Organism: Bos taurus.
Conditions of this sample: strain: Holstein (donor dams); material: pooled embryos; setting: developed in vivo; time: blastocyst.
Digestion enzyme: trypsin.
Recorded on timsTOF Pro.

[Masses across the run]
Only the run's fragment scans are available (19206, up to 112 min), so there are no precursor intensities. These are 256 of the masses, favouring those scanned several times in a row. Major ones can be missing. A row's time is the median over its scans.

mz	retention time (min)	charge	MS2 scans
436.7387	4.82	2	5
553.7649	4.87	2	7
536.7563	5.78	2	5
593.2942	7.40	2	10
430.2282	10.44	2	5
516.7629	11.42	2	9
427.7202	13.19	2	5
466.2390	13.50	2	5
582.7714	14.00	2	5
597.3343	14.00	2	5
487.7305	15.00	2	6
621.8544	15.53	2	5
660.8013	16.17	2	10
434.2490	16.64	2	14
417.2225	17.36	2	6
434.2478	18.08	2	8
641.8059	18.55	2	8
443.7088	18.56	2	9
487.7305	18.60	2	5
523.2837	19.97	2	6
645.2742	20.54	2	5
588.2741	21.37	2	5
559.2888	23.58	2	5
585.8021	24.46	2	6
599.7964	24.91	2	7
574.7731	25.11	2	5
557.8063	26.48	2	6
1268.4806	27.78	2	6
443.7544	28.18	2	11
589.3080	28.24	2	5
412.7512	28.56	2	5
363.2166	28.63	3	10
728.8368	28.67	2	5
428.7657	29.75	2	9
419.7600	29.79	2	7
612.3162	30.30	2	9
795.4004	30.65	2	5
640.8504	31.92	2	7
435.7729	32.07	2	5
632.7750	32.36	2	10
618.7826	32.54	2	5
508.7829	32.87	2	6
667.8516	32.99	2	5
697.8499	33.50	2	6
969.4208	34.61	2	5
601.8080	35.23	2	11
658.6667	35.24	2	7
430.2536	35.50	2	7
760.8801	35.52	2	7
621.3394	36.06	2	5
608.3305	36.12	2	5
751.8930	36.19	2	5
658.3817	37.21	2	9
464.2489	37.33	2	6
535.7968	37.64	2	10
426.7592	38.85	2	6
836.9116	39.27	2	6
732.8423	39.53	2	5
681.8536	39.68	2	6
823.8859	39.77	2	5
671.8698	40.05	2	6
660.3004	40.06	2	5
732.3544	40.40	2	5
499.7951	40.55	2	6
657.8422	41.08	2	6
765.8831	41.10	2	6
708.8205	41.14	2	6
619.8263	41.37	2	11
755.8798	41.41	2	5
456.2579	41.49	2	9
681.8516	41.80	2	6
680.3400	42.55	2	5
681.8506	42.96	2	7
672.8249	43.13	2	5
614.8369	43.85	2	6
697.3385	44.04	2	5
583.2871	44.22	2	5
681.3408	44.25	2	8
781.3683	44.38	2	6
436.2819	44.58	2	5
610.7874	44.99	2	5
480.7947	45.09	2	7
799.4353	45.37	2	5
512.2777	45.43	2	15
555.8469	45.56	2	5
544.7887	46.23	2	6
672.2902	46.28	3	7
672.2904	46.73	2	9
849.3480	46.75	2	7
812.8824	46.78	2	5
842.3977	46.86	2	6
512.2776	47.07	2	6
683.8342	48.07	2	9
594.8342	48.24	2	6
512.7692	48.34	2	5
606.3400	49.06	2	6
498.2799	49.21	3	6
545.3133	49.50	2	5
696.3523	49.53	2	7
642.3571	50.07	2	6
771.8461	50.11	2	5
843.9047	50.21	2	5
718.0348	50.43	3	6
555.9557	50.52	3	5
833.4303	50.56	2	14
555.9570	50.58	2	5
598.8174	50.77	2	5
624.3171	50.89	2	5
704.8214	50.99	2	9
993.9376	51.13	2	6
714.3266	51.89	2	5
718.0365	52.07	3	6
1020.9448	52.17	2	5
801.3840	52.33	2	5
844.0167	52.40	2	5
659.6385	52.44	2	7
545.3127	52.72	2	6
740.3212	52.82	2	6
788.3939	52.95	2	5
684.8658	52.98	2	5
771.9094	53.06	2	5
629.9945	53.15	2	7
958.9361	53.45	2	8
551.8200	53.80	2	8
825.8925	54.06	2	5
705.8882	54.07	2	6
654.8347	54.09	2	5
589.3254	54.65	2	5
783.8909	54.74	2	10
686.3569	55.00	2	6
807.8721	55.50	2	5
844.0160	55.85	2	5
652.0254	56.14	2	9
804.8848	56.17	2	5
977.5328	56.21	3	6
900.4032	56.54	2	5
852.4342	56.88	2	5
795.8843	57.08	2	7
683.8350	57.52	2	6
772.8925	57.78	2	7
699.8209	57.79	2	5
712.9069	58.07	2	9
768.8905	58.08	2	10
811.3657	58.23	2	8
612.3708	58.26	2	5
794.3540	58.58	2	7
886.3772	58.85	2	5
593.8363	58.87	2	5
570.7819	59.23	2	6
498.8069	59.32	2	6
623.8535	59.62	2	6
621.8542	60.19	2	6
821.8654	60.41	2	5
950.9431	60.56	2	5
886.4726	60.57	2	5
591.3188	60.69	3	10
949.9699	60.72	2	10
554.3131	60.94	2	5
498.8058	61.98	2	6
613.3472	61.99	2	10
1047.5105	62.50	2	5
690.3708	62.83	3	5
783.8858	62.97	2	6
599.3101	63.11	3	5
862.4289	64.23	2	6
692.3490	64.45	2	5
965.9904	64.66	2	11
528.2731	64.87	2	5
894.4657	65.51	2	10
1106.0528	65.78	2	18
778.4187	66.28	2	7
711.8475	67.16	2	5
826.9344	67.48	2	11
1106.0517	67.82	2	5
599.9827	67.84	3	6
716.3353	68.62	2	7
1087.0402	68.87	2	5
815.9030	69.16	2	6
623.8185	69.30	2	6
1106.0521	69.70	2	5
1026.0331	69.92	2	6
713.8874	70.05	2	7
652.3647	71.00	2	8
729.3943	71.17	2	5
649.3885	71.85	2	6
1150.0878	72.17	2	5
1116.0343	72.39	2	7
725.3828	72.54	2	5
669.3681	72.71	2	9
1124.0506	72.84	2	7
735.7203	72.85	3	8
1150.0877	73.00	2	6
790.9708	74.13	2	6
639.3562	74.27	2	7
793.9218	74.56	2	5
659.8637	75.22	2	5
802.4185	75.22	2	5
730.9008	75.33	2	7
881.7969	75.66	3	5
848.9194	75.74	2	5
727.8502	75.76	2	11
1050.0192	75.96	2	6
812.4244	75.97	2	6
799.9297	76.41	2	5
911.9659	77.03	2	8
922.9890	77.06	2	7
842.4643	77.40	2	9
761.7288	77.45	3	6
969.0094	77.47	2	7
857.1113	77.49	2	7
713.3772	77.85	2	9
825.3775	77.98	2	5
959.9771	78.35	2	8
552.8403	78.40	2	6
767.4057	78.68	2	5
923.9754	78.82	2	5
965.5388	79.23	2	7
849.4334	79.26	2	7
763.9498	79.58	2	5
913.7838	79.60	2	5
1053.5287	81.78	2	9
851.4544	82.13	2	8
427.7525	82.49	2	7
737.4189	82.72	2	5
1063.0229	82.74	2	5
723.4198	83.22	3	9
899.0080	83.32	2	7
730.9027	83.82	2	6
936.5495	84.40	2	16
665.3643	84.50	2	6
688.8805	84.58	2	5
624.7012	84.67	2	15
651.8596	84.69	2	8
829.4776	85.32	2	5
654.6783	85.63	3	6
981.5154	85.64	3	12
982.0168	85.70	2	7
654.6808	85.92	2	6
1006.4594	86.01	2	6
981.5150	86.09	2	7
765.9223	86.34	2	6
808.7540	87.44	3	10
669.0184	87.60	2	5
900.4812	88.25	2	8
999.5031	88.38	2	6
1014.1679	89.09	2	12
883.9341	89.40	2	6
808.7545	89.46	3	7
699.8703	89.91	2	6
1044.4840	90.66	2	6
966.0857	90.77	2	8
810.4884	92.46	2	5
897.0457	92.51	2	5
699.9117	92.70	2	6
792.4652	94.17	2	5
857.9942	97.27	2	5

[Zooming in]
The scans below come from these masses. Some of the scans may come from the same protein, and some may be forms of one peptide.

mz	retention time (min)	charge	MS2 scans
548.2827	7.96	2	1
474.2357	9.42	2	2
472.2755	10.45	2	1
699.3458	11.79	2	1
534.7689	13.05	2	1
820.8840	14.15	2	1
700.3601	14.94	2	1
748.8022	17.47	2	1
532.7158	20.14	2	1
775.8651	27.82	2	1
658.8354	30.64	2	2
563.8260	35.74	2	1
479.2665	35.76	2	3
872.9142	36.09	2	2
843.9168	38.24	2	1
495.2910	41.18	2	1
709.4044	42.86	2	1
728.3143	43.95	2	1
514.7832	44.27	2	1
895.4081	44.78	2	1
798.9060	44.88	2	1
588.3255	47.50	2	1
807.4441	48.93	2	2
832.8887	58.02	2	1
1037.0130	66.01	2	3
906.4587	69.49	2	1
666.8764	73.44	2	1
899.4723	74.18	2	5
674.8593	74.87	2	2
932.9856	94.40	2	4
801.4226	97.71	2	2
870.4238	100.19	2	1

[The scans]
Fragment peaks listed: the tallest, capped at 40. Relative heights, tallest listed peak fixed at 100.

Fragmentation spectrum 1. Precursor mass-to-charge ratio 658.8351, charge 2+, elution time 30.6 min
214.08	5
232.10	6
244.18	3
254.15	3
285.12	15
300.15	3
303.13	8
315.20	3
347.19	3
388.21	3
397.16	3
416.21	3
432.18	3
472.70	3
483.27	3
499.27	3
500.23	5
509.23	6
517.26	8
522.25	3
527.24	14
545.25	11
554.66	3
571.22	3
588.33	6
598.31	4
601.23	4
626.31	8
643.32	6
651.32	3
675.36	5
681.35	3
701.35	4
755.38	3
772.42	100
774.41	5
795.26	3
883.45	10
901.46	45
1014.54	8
Best match: SGSALEPSVENVK [0.99]
Protein: Protein phosphatase 1B (PPM1B, O62830)
Ions assigned:
ion	m/z
b(3)-H2O	214.08
b(3)	232.10
b(4)-H2O	285.12
b(4)	303.13
b(5)	416.21
y(9)-NH3(2+)	499.27
a(6)	517.26
b(6)-H2O	527.24
b(6)	545.25
y(5)	588.33
int PSVENV	626.31
y(6)	675.36
y(7)	772.42
y(8)-H2O	883.45
y(8)	901.46
y(9)	1014.54

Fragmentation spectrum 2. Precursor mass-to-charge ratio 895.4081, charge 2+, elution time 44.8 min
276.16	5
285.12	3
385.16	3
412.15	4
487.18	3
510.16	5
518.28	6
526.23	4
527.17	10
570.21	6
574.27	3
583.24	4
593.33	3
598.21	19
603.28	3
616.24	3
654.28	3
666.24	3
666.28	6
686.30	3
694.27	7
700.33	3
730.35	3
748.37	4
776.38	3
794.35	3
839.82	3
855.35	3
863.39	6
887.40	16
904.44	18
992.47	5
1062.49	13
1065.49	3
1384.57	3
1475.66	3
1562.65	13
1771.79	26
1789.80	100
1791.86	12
Best match: QGEDNALAQDTEELEK [0.90]
Protein: Metadherin (MTDH, A0A3Q1MQI0)
Ions assigned:
ion	m/z
y(2)	276.16
y(4)	518.28
b(5)-NH3	527.17
b(6)-NH3	598.21
y(6)-H2O	730.35
y(6)	748.37
y(14)-NH3(2+)	794.35
y(7)	863.39
y(9)	1062.49
b(13)-NH3	1384.57
y(13)	1475.66
precursor	1789.80

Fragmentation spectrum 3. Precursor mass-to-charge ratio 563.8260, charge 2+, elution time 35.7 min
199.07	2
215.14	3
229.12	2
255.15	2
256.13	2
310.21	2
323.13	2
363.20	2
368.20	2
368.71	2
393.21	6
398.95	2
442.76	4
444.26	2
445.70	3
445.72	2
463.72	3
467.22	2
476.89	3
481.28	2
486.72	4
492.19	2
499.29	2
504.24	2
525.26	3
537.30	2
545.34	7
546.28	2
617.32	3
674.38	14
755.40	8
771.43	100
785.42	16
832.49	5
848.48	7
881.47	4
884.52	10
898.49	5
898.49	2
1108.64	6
Best match: ELLPEIREK [0.99]
Protein: Nuclear autoantigenic sperm protein (NASP, Q2T9P4)
Ions assigned:
ion	m/z
a(2)	215.14
y(7)(2+)	442.76
y(4)	545.34
y(5)	674.38
y(6)	771.43
y(7)	884.52

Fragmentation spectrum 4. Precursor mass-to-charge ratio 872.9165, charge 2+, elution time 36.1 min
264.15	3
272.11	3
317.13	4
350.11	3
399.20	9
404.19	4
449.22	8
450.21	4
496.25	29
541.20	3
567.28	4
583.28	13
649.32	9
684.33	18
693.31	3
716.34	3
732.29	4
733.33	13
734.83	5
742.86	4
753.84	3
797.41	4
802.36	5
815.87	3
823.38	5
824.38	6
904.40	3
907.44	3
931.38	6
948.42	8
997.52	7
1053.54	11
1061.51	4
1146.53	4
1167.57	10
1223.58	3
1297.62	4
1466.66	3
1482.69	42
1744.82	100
Best match: VYWENGAQITSPHDK [0.99]
Protein: PGM2L1 protein (PGM2L1, A5PKH8)
Ions assigned:
ion	m/z
y(3)	399.20
b(3)	449.22
y(4)	496.25
y(5)	583.28
y(6)	684.33
b(6)-NH3	732.29
y(13)-NH3(2+)	733.33
y(7)	797.41
b(7)-H2O	802.36
y(14)(2+)	823.38
b(8)-NH3	931.38
b(8)	948.42
y(10)	1053.54
b(9)	1061.51
y(11)	1167.57
b(13)-NH3	1466.66
y(13)	1482.69
precursor	1744.82

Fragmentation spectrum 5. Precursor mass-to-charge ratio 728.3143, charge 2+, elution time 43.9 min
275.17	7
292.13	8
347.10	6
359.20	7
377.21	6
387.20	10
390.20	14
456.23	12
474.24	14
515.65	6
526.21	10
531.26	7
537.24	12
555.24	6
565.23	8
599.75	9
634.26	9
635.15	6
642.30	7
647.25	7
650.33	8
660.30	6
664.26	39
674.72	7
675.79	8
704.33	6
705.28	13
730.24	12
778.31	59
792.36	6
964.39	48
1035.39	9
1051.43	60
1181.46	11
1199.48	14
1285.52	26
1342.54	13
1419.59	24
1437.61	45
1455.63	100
Best match: LGSFSWNNC[Carbamidomethyl]DAGK [0.99]
Protein: Ganglioside GM2 activator (GM2A, E1BI28)
Ions assigned:
ion	m/z
y(3)	275.17
int GSF	292.13
int C[Carbamidomethyl]DA	347.10
b(4)-H2O	387.20
y(4)	390.20
b(5)-H2O	474.24
y(9)(2+)	526.21
y(10)(2+)	599.75
y(11)-H2O(2+)	634.26
y(6)-NH3	647.25
b(6)-H2O	660.30
y(6)	664.26
y(7)	778.31
b(7)	792.36
y(8)	964.39
y(9)	1051.43
b(10)	1181.46
y(11)	1285.52
y(12)	1342.54
precursor	1455.63

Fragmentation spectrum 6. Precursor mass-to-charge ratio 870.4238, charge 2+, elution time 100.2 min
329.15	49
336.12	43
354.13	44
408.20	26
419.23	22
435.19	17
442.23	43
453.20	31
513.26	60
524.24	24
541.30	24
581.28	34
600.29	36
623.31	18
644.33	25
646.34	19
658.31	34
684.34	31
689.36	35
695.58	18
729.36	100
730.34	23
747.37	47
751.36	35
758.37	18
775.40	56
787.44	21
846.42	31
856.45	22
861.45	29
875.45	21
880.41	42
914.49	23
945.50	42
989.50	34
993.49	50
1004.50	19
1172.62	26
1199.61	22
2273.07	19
Best match: DVNLASFIEQVAVSM[Oxidation]T [0.99]
Protein: Pterin-4-alpha-carbinolamine dehydratase (PCBD1, Q3ZBD3)
Ions assigned:
ion	m/z
b(3)	329.15
y(3)-H2O	336.12
y(3)	354.13
int LASF	419.23
y(4)-H2O	435.19
b(4)	442.23
y(4)	453.20
b(5)	513.26
y(5)	524.24
b(6)	600.29
y(6)	623.31
b(7)-H2O	729.36
b(7)-NH3	730.34
b(7)	747.37
y(7)	751.36
y(8)	880.41
b(9)	989.50
y(9)	993.49
b(11)-NH3	1199.61

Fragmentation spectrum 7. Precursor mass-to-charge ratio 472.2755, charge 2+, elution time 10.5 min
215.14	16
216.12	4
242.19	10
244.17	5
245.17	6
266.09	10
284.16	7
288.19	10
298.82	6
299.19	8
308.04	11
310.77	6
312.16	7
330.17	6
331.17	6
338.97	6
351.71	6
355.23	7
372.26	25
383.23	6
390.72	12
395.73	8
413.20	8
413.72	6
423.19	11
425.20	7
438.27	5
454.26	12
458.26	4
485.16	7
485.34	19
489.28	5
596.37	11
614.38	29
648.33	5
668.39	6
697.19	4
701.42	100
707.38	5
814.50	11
Best match: ELSELKPK [0.99]
Protein: Cysteine and histidine-rich domain-containing protein 1 (CHORDC1, Q29RL2)
Ions assigned:
ion	m/z
a(2)	215.14
y(2)	244.17
y(5)-NH3(2+)	299.19
b(3)	330.17
y(3)-NH3	355.23
y(3)	372.26
y(4)	485.34
y(5)-H2O	596.37
y(5)	614.38
y(6)	701.42
y(7)	814.50

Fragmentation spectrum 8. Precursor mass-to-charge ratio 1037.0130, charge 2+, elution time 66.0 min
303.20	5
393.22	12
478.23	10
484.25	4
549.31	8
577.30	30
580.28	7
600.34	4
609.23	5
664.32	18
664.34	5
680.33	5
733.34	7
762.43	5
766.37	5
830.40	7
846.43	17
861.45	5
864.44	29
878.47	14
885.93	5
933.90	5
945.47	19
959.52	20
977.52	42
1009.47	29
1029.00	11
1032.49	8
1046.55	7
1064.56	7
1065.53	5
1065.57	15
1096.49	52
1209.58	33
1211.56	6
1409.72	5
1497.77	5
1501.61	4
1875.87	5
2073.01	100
Best match: VVSQYSSLLSPM[Oxidation]SVDAVM[Oxidation]K [0.90]
Protein: T-complex protein 1 subunit delta (CCT4, Q2T9X2)
Ions assigned:
ion	m/z
y(3)	393.22
int VSQY	478.23
b(5)	577.30
b(6)	664.32
b(7)-H2O	733.34
y(15)(2+)	830.40
b(8)-H2O	846.43
b(8)	864.44
y(16)-NH3(2+)	885.93
y(9)-CH4SO	945.47
b(9)-H2O	959.52
b(9)	977.52
y(9)	1009.47
b(10)-H2O	1046.55
b(10)	1064.56
y(10)	1096.49
y(11)	1209.58
precursor	2073.01

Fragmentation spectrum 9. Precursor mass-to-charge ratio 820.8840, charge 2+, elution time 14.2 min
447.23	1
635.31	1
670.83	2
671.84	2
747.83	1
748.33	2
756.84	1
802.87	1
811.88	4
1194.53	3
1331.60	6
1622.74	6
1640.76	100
Best match: NADGTIRYDSTHYK [0.90]
Protein: Aldo-keto reductase family 1 member A1 (AKR1A1, Q3ZCJ2)
Ions assigned:
ion	m/z
y(3)	447.23
y(5)	635.31
y(11)(2+)	670.83
b(13)(2+)	747.83
precursor-H2O(2+)	811.88
b(11)	1194.53
b(12)	1331.60
precursor	1640.76

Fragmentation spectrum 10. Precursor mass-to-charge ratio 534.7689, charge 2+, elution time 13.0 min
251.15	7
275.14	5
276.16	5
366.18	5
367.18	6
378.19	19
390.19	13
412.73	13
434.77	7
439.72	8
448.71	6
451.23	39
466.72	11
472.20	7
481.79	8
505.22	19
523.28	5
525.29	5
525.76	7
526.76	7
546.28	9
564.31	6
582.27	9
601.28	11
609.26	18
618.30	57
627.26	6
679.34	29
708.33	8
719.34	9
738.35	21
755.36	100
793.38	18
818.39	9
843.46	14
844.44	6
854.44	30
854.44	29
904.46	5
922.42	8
Best match: DVVHIDNEK [0.99]
Protein: Protein disulfide-isomerase A5 (PDIA5, Q2KIL5)
Ions assigned:
ion	m/z
y(2)	276.16
y(6)(2+)	378.19
y(3)	390.19
b(4)	451.23
int IDNE	472.20
y(4)	505.22
precursor-H2O(2+)	525.76
b(5)	564.31
y(5)-NH3	601.28
y(5)	618.30
b(6)	679.34
y(6)-NH3	738.35
y(6)	755.36
b(7)	793.38
y(7)	854.44
b(8)	922.42

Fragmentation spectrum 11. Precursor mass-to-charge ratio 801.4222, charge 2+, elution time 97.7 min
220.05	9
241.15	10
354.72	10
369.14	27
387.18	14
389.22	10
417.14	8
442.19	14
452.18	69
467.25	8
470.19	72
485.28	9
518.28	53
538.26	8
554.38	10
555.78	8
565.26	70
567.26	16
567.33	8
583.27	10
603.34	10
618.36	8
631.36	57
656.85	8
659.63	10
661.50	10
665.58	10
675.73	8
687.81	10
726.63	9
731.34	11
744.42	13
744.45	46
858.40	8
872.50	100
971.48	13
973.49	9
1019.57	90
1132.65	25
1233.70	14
Best match: [Gln->pyro-Glu]-QQETLFQLLIEEK [0.99]
Protein: Inositol polyphosphate 1-phosphatase (INPP1, P21327)
Ions assigned:
ion	m/z
b(3)	369.14
y(3)-H2O	387.18
int LFQ	389.22
a(4)	442.19
b(4)-H2O	452.18
b(4)	470.19
y(4)	518.28
b(5)-H2O	565.26
b(5)	583.27
y(5)	631.36
y(6)	744.45
b(7)	858.40
y(7)	872.50
b(8)	971.48
y(8)	1019.57
y(9)	1132.65
y(10)	1233.70

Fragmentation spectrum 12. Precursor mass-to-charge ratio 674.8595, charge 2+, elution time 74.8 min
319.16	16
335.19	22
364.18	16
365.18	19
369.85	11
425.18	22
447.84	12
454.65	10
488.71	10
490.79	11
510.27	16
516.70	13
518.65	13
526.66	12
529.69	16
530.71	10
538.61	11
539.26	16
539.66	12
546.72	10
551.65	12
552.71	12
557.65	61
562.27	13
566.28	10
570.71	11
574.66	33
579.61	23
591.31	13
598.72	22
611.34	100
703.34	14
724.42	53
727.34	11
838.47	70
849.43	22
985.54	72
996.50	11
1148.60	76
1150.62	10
Best match: SLYFNIYLSTK [0.99]
Protein: Lymphocyte antigen 96 (LY96, C4T7Z1)
Ions assigned:
ion	m/z
y(3)	335.19
b(3)	364.18
int YFN	425.18
y(9)-NH3(2+)	566.28
y(5)	611.34
y(6)	724.42
y(7)	838.47
y(8)	985.54
b(8)-H2O	996.50
y(9)	1148.60

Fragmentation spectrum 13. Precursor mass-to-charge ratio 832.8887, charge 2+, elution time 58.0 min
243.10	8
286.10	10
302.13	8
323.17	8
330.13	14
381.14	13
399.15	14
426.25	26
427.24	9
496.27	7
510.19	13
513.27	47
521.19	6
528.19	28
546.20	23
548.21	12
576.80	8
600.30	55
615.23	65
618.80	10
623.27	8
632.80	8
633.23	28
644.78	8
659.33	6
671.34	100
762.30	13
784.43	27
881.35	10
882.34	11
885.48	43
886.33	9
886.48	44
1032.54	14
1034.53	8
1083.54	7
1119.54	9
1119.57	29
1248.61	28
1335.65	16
Best match: [Acetyl]-AESSESFTLASSPGPR [0.99]
Protein: DNA replication licensing factor MCM2 (MCM2, A0AAA9RUK3)
Ions assigned:
ion	m/z
b(2)	243.10
a(3)	302.13
b(3)	330.13
b(4)-H2O	399.15
y(4)	426.25
y(5)	513.27
b(5)-H2O	528.19
b(5)	546.20
y(6)	600.30
b(6)-H2O	615.23
b(6)	633.23
y(13)-H2O(2+)	659.33
y(7)	671.34
b(7)-H2O	762.30
y(8)	784.43
b(8)	881.35
y(9)	885.48
y(9)+i	886.48
y(10)	1032.54
y(11)	1119.57
y(12)	1248.61
y(13)	1335.65

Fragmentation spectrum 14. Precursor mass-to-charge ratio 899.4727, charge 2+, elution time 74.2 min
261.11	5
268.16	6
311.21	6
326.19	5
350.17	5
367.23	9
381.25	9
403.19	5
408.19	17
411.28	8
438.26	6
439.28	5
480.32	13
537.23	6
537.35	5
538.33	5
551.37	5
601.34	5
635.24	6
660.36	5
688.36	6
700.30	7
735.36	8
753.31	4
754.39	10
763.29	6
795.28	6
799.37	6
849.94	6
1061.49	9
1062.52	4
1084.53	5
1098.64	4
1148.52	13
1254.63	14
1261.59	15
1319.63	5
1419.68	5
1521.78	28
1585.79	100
Best match: VLPAVGISYVVYENM[Oxidation]K [0.99]
Protein: Mitochondrial adenyl nucleotide antiporter SLC25A24 (SLC25A24, A5PJZ1)
Ions assigned:
ion	m/z
int PAV	268.16
int SYV	350.17
b(4)	381.25
y(3)	408.19
b(5)	480.32
y(4)	537.23
y(5)	700.30
y(6)-CH4SO	735.36
y(6)	799.37
y(15)(2+)	849.94
y(8)	1061.49
y(9)-CH4SO	1084.53
b(11)	1098.64
y(9)	1148.52
y(11)-CH4SO	1254.63
y(10)	1261.59
y(14)-CH4SO	1521.78
y(14)	1585.79

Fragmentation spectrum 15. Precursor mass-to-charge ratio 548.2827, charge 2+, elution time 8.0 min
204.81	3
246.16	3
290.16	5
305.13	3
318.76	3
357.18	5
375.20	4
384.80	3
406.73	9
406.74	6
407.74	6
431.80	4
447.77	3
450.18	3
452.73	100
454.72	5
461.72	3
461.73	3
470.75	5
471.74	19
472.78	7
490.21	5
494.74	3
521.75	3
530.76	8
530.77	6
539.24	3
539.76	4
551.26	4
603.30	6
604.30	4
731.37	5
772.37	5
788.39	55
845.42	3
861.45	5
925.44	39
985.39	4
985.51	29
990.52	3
Best match: GLHGQLDEAR [0.99]
Protein: Ribosome binding protein 1 (RRBP1, F1MDC1)
Ions assigned:
ion	m/z
b(3)-H2O	290.16
y(6)-H2O(2+)	357.18
y(3)	375.20
y(8)-NH3(2+)	454.72
y(5)	603.30
y(6)	731.37
y(7)	788.39
y(8)	925.44

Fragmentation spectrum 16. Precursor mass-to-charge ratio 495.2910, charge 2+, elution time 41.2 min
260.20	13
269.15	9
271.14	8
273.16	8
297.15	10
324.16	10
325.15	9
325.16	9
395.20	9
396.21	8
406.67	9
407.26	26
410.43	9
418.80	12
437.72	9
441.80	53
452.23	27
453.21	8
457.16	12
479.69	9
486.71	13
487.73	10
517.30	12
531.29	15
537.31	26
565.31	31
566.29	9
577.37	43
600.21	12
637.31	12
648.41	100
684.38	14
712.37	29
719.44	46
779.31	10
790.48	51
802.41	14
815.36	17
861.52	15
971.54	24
Best match: QAAAAGIFLK [0.99]
Protein: Fructose-2,6-bisphosphatase TIGAR (TIGAR, Q1JQA7)
Ions assigned:
ion	m/z
y(2)	260.20
b(3)	271.14
b(4)-H2O	324.16
b(4)-NH3	325.15
b(5)-H2O	395.20
y(3)	407.26
b(6)-H2O	452.23
b(6)-NH3	453.21
b(7)-H2O	565.31
b(7)-NH3	566.29
y(5)	577.37
y(6)	648.41
b(8)-H2O	712.37
y(7)	719.44
y(8)	790.48
y(9)	861.52

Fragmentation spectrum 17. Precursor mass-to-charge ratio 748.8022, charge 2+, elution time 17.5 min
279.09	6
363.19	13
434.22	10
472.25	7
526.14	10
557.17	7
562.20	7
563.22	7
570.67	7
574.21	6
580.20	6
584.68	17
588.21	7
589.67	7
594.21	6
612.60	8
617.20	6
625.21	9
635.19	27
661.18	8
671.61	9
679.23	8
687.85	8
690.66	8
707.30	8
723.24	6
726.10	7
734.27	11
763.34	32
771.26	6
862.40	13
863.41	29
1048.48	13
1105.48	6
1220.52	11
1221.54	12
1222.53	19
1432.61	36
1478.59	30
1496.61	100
Best match: M[Oxidation]EDGGEVEEAASEK [0.99]
Protein: 17S U2 SnRNP complex component HTATSF1 (HTATSF1, A0A3Q1ML81)
Ions assigned:
ion	m/z
y(3)	363.19
y(4)	434.22
b(6)-H2O	617.20
b(6)	635.19
b(7)	734.27
y(7)	763.34
y(8)	862.40
y(10)	1048.48
y(11)	1105.48
y(12)	1220.52
precursor	1496.61

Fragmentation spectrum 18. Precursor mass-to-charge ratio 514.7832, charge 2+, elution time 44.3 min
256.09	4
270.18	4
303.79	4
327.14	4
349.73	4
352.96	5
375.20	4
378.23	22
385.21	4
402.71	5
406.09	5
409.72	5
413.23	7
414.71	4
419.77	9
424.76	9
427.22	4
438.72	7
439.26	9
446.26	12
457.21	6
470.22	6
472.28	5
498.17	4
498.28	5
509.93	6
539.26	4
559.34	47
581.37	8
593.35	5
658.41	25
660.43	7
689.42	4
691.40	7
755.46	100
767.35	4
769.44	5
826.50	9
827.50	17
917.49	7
Best match: DSAPVLEGLK [0.99]
Protein: Mitochondrial proton/calcium exchanger protein (LETM1, Q0VCA3)
Ions assigned:
ion	m/z
b(3)-H2O	256.09
y(7)(2+)	378.23
int PVLE	439.26
y(4)	446.26
b(5)	470.22
y(5)	559.34
y(6)	658.41
y(7)	755.46
y(8)	826.50

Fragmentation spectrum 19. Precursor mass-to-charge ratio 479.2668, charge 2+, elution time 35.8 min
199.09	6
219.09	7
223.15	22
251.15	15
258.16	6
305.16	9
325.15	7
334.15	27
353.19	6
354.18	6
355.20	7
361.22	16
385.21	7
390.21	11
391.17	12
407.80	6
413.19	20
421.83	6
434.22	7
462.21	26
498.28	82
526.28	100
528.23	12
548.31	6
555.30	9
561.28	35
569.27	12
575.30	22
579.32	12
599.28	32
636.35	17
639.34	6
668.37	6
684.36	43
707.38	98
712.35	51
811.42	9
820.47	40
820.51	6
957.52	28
Best match: HIAGFWVK [0.99]
Protein: Ganglioside GM2 activator (GM2A, E1BI28)
Ions assigned:
ion	m/z
a(2)	223.15
b(2)	251.15
int FW	334.15
int GFW	391.17
int AGFW	462.21
a(5)	498.28
b(5)	526.28
y(4)	579.32
y(5)	636.35
a(6)	684.36
y(6)	707.38
b(6)	712.35
b(7)	811.42
y(7)	820.47
precursor	957.52

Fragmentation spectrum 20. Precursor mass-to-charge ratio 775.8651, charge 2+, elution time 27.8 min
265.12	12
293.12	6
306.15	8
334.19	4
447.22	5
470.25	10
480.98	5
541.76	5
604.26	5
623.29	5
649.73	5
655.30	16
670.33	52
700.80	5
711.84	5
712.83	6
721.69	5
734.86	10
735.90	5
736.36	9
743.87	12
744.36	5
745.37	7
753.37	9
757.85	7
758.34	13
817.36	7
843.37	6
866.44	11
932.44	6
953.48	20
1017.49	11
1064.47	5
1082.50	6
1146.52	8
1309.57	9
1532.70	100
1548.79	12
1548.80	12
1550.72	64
Best match: QLYESLM[Oxidation]EAHASR [0.99]
Protein: Protein MIX23 (MIX23, A4FUI1)
Ions assigned:
ion	m/z
y(4)	470.25
b(5)-NH3	604.26
y(11)-CH4SO(2+)	623.29
y(11)(2+)	655.30
y(6)	670.33
y(12)(2+)	711.84
precursor-CH4SO(2+)	743.87
y(7)-CH4SO	753.37
y(7)	817.36
y(8)-CH4SO	866.44
y(9)-CH4SO	953.48
y(9)	1017.49
b(9)-NH3	1064.47
y(10)	1146.52
y(11)	1309.57
precursor	1550.72

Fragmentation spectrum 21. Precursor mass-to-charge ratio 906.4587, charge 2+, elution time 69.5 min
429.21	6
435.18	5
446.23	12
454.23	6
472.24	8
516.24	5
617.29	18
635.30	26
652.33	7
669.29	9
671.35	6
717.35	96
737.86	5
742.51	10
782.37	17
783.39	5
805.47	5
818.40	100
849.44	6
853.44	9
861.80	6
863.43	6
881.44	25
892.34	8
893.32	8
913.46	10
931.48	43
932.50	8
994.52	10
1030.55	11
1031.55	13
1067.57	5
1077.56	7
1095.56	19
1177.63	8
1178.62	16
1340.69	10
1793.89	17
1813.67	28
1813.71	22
Best match: ALGTEYFVLTPSSPSSR [0.90]
Protein: Fc gamma binding protein (FCGBP, A0AAA9SGY6)
Ions assigned:
ion	m/z
y(4)-NH3	429.21
y(4)	446.23
b(5)-H2O	454.23
b(5)	472.24
y(5)-NH3	516.24
b(6)-H2O	617.29
b(6)	635.30
y(7)	717.35
b(7)	782.37
y(8)	818.40
a(8)	853.44
b(8)-H2O	863.43
b(8)	881.44
y(9)-H2O	913.46
y(9)	931.48
b(9)	994.52
y(10)	1030.55
y(10)+i	1031.55
a(10)	1067.57
b(10)-H2O	1077.56
b(10)	1095.56
y(11)	1177.63
y(12)	1340.69

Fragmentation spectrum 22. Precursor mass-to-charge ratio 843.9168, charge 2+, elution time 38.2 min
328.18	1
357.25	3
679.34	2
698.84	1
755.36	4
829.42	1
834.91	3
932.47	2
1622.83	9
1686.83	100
Best match: TLDRPGDLGEM[Oxidation]EPLK [0.60]
Protein: Catenin delta 1 (CTNND1, A0ABI0NUK1), if the peptide is right
Ions assigned:
ion	m/z
y(3)	357.25
y(12)(2+)	679.34
b(7)	755.36
precursor-H2O(2+)	834.91
y(8)	932.47
precursor	1686.83

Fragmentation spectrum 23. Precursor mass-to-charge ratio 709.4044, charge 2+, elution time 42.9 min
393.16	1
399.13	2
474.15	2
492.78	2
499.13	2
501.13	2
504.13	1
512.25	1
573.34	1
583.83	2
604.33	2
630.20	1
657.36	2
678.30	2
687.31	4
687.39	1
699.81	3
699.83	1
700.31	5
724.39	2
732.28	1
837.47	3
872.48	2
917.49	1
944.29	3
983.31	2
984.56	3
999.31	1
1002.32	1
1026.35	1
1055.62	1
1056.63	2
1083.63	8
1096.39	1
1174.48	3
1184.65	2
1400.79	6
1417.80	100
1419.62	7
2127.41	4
Best match: LVPREELFVTSK [0.90]
Protein: Aldo-keto reductase family 1 member A1 (AKR1A1, Q3ZCJ2)
Ions assigned:
ion	m/z
b(8)(2+)	492.78
b(10)-H2O(2+)	583.83
b(6)	724.39
b(7)	837.47
b(8)	984.56
a(9)	1055.62
b(9)	1083.63
b(10)	1184.65
precursor	1417.80

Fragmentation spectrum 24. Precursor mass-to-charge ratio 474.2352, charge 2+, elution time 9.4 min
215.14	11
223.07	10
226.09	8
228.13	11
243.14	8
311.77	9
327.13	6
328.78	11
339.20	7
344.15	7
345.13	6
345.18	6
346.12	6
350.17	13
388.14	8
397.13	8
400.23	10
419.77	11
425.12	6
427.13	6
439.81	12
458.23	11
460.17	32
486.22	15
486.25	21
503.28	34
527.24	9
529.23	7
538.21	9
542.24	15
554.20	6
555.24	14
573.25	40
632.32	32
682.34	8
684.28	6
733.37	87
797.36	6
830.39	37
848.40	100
Best match: VDTENIEK [0.99]
Protein: SUMO-activating enzyme subunit 1 (SAE1, A2VE14)
Ions assigned:
ion	m/z
int NI	228.13
y(4)-H2O(2+)	243.14
int DTE	346.12
int DTEN	460.17
int ENIE	486.22
y(4)-NH3	486.25
y(4)	503.28
y(5)	632.32
y(6)	733.37
y(7)-H2O	830.39
y(7)	848.40

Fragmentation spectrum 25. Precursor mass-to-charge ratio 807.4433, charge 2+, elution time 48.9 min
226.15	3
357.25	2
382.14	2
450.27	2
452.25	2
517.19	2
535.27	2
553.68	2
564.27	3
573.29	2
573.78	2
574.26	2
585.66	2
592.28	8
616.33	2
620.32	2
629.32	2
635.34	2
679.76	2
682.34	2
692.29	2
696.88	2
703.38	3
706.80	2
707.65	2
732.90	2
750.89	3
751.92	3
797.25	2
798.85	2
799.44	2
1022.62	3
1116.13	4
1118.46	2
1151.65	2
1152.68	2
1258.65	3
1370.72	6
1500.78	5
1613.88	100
Best match: IPDHEPTPGVTILPK [0.90]
Protein: Ribosome binding protein 1 (RRBP1, F1MDC1)
Ions assigned:
ion	m/z
y(2)-H2O	226.15
y(3)	357.25
a(5)	564.27
b(5)-H2O	574.26
b(5)	592.28
b(12)-H2O(2+)	620.32
b(12)(2+)	629.32
y(14)(2+)	750.89
y(10)	1022.62
y(11)	1151.65
b(13)	1370.72
y(14)	1500.78
precursor	1613.88

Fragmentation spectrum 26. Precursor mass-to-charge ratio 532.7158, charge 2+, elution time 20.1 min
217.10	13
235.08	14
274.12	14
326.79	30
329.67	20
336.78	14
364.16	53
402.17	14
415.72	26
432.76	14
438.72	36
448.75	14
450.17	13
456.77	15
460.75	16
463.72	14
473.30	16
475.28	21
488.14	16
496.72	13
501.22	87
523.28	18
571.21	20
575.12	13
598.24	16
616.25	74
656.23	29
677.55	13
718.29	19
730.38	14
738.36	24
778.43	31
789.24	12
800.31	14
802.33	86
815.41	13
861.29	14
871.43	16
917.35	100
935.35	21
Best match: FDWDHC[Carbamidomethyl]GK [0.99]
Protein: Folate receptor alpha (FOLR1, A0A3Q1M762)
Ions assigned:
ion	m/z
y(3)	364.16
y(4)	501.22
y(5)-H2O	598.24
y(5)	616.25
y(6)	802.33
b(6)	861.29
y(7)	917.35

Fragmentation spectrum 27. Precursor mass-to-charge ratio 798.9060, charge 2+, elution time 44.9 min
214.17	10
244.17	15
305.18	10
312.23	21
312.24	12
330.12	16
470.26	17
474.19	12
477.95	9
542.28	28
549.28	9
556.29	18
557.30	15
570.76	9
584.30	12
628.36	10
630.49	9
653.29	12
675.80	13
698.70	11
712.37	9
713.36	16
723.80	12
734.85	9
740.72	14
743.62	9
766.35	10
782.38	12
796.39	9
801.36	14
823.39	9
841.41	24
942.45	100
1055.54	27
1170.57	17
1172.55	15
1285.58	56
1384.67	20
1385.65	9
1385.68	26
Best match: IVVDDITEQNPEPK [0.99]
Protein: LAS1 like ribosome biogenesis factor (LAS1L, A0AAA9SQQ3)
Ions assigned:
ion	m/z
y(2)	244.17
b(3)	312.23
y(4)	470.26
b(5)	542.28
y(5)	584.30
y(6)	712.37
y(7)-H2O	823.39
y(7)	841.41
y(8)	942.45
y(9)	1055.54
y(10)	1170.57
y(11)	1285.58
y(12)	1384.67
y(12)+i	1385.68

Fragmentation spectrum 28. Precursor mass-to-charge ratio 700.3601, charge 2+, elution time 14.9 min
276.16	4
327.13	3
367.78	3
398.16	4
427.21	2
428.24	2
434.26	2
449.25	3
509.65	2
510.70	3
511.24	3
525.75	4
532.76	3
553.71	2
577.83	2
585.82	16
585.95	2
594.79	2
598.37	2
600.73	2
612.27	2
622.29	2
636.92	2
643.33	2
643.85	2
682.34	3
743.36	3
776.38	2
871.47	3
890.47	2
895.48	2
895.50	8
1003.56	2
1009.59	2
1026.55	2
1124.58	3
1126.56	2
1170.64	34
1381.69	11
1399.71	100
Best match: GGDPALIRESQEK [0.99]
Protein: Serine--tRNA ligase, cytoplasmic (SARS1, Q9GMB8)
Ions assigned:
ion	m/z
y(2)	276.16
b(4)	327.13
b(5)	398.16
b(6)	511.24
y(10)(2+)	585.82
y(11)(2+)	643.33
y(6)	776.38
y(7)-H2O	871.47
b(11)	1124.58
y(10)	1170.64
precursor	1399.71

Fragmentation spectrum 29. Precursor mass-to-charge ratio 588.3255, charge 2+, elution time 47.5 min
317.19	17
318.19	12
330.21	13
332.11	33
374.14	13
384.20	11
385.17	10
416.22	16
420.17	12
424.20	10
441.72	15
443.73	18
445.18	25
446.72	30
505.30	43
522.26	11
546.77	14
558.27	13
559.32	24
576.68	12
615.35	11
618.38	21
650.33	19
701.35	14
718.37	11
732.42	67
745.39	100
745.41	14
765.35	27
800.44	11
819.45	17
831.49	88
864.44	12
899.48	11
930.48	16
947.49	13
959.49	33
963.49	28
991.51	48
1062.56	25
Best match: LAC[Carbamidomethyl]VNISASLK [0.99]
Protein: Ganglioside GM2 activator (GM2A, E1BI28)
Ions assigned:
ion	m/z
y(3)-NH3	330.21
int C[Carbamidomethyl]VN	374.14
int AC[Carbamidomethyl]VN	445.18
y(5)	505.30
b(5)	558.27
y(6)	618.38
y(7)	732.42
y(8)	831.49
y(9)	991.51
y(10)	1062.56

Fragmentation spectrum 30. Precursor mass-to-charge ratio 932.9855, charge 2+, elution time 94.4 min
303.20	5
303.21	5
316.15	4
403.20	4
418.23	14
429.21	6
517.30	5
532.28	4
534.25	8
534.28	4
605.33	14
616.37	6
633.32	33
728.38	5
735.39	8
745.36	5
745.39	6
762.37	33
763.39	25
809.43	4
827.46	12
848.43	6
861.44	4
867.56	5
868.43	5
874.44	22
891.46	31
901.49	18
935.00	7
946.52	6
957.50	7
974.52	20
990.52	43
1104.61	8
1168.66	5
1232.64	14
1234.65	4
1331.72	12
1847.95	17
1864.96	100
Best match: LGFSEVELVQM[Oxidation]VVDGVK [0.99]
Protein: Creatine kinase B-type (CKB, Q5EA61)
Ions assigned:
ion	m/z
y(3)	303.20
int SEV	316.15
y(4)	418.23
y(5)	517.30
b(5)	534.25
a(6)	605.33
y(6)	616.37
b(6)	633.32
y(7)-H2O	745.39
b(7)	762.37
y(7)	763.39
y(8)-CH4SO	827.46
y(8)-NH3	874.44
y(8)	891.46
a(9)	946.52
b(9)	974.52
y(9)	990.52
y(11)	1232.64
y(12)	1331.72
precursor	1864.96

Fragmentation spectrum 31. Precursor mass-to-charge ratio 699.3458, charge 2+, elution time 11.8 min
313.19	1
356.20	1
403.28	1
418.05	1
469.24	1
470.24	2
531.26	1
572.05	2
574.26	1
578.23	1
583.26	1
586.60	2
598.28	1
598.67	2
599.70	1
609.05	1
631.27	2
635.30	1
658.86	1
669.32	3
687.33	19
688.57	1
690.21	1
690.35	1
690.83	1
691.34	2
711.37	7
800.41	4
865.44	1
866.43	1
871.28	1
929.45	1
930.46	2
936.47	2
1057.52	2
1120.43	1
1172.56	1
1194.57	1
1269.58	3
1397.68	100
Best match: KPDQEIPGAEEGK [0.99]
Protein: Nuclear autoantigenic sperm protein (NASP, Q2T9P4)
Ions assigned:
ion	m/z
a(3)	313.19
b(4)	469.24
b(5)	598.28
y(12)(2+)	635.30
y(7)-H2O	669.32
y(7)	687.33
precursor-H2O(2+)	690.35
precursor-NH3(2+)	690.83
b(6)	711.37
y(8)	800.41
b(8)	865.44
y(9)	929.45
b(9)	936.47
y(10)	1057.52
y(11)	1172.56
b(11)	1194.57
y(12)	1269.58
precursor	1397.68

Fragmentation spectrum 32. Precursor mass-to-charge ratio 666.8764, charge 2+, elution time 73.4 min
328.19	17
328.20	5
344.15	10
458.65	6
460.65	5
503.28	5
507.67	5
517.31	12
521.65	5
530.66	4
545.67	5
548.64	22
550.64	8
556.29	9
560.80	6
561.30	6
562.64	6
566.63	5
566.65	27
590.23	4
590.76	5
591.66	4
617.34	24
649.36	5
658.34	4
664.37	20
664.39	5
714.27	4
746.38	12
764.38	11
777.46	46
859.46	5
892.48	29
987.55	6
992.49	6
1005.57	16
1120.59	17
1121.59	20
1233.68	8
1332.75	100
Best match: VLDLDLFRVDK [0.99]
Protein: Serine--tRNA ligase, cytoplasmic (SARS1, Q9GMB8)
Ions assigned:
ion	m/z
b(3)	328.19
y(8)(2+)	503.28
y(4)	517.31
b(5)	556.29
y(9)(2+)	560.80
y(9)(2+)+i	561.30
y(10)(2+)	617.34
y(5)	664.37
y(6)	777.46
y(7)	892.48
y(8)-H2O	987.55
y(8)	1005.57
y(9)	1120.59
y(9)+i	1121.59
y(10)	1233.68
precursor	1332.75

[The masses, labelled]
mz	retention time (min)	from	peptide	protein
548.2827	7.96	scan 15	GLHGQLDEAR	RRBP1
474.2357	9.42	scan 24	VDTENIEK	SAE1
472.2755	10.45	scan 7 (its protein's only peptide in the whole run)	ELSELKPK	CHORDC1 (rests on one peptide)
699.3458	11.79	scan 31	KPDQEIPGAEEGK	NASP
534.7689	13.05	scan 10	DVVHIDNEK	PDIA5
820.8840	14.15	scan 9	NADGTIRYDSTHYK	AKR1A1
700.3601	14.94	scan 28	GGDPALIRESQEK	SARS1
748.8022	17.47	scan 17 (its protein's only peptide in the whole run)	M[Oxidation]EDGGEVEEAASEK	HTATSF1 (rests on one peptide)
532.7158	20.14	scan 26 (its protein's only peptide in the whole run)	FDWDHC[Carbamidomethyl]GK	FOLR1 (rests on one peptide)
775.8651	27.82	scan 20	QLYESLM[Oxidation]EAHASR	MIX23
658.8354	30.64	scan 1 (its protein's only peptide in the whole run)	SGSALEPSVENVK	PPM1B (rests on one peptide)
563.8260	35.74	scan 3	ELLPEIREK	NASP
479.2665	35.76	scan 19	HIAGFWVK	GM2A
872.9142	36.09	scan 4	VYWENGAQITSPHDK	PGM2L1
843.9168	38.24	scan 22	TLDRPGDLGEM[Oxidation]EPLK (uncertain)	CTNND1, if the peptide is right
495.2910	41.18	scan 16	QAAAAGIFLK	TIGAR
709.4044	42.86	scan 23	LVPREELFVTSK	AKR1A1
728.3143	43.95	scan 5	LGSFSWNNC[Carbamidomethyl]DAGK	GM2A
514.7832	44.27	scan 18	DSAPVLEGLK	LETM1
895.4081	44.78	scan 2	QGEDNALAQDTEELEK	MTDH
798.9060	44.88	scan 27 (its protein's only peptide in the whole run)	IVVDDITEQNPEPK	LAS1L (rests on one peptide)
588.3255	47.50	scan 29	LAC[Carbamidomethyl]VNISASLK	GM2A
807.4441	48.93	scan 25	IPDHEPTPGVTILPK	RRBP1
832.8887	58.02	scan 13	[Acetyl]-AESSESFTLASSPGPR	MCM2
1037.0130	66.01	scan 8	VVSQYSSLLSPM[Oxidation]SVDAVM[Oxidation]K	CCT4
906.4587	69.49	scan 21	ALGTEYFVLTPSSPSSR	FCGBP
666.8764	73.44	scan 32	VLDLDLFRVDK	SARS1
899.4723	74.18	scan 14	VLPAVGISYVVYENM[Oxidation]K	SLC25A24
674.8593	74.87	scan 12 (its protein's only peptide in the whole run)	SLYFNIYLSTK	LY96 (rests on one peptide)
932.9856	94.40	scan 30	LGFSEVELVQM[Oxidation]VVDGVK	CKB
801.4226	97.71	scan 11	[Gln->pyro-Glu]-QQETLFQLLIEEK	INPP1
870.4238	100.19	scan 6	DVNLASFIEQVAVSM[Oxidation]T	PCBD1

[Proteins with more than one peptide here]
- Scans 3 and 31: 2 peptides of Nuclear autoantigenic sperm protein (NASP, Q2T9P4). These scans cover residues 231-243 and 633-641 of its 777 residues.
- Scans 5, 19 and 29: 3 peptides of Ganglioside GM2 activator (GM2A, E1BI28). These scans cover residues 21-33, 79-86 and 171-181 of its 183 residues.
- Scans 9 and 23: 2 peptides of Aldo-keto reductase family 1 member A1 (AKR1A1, Q3ZCJ2). These scans cover residues 69-80 and 128-141 of its 325 residues.
- Scans 15 and 25: 2 peptides of Ribosome binding protein 1 (RRBP1, F1MDC1). These scans cover residues 83-97 and 1090-1099 of its 1551 residues.
- Scans 28 and 32: 2 peptides of Serine--tRNA ligase, cytoplasmic (SARS1, Q9GMB8). These scans cover residues 2-25 of its 514 residues.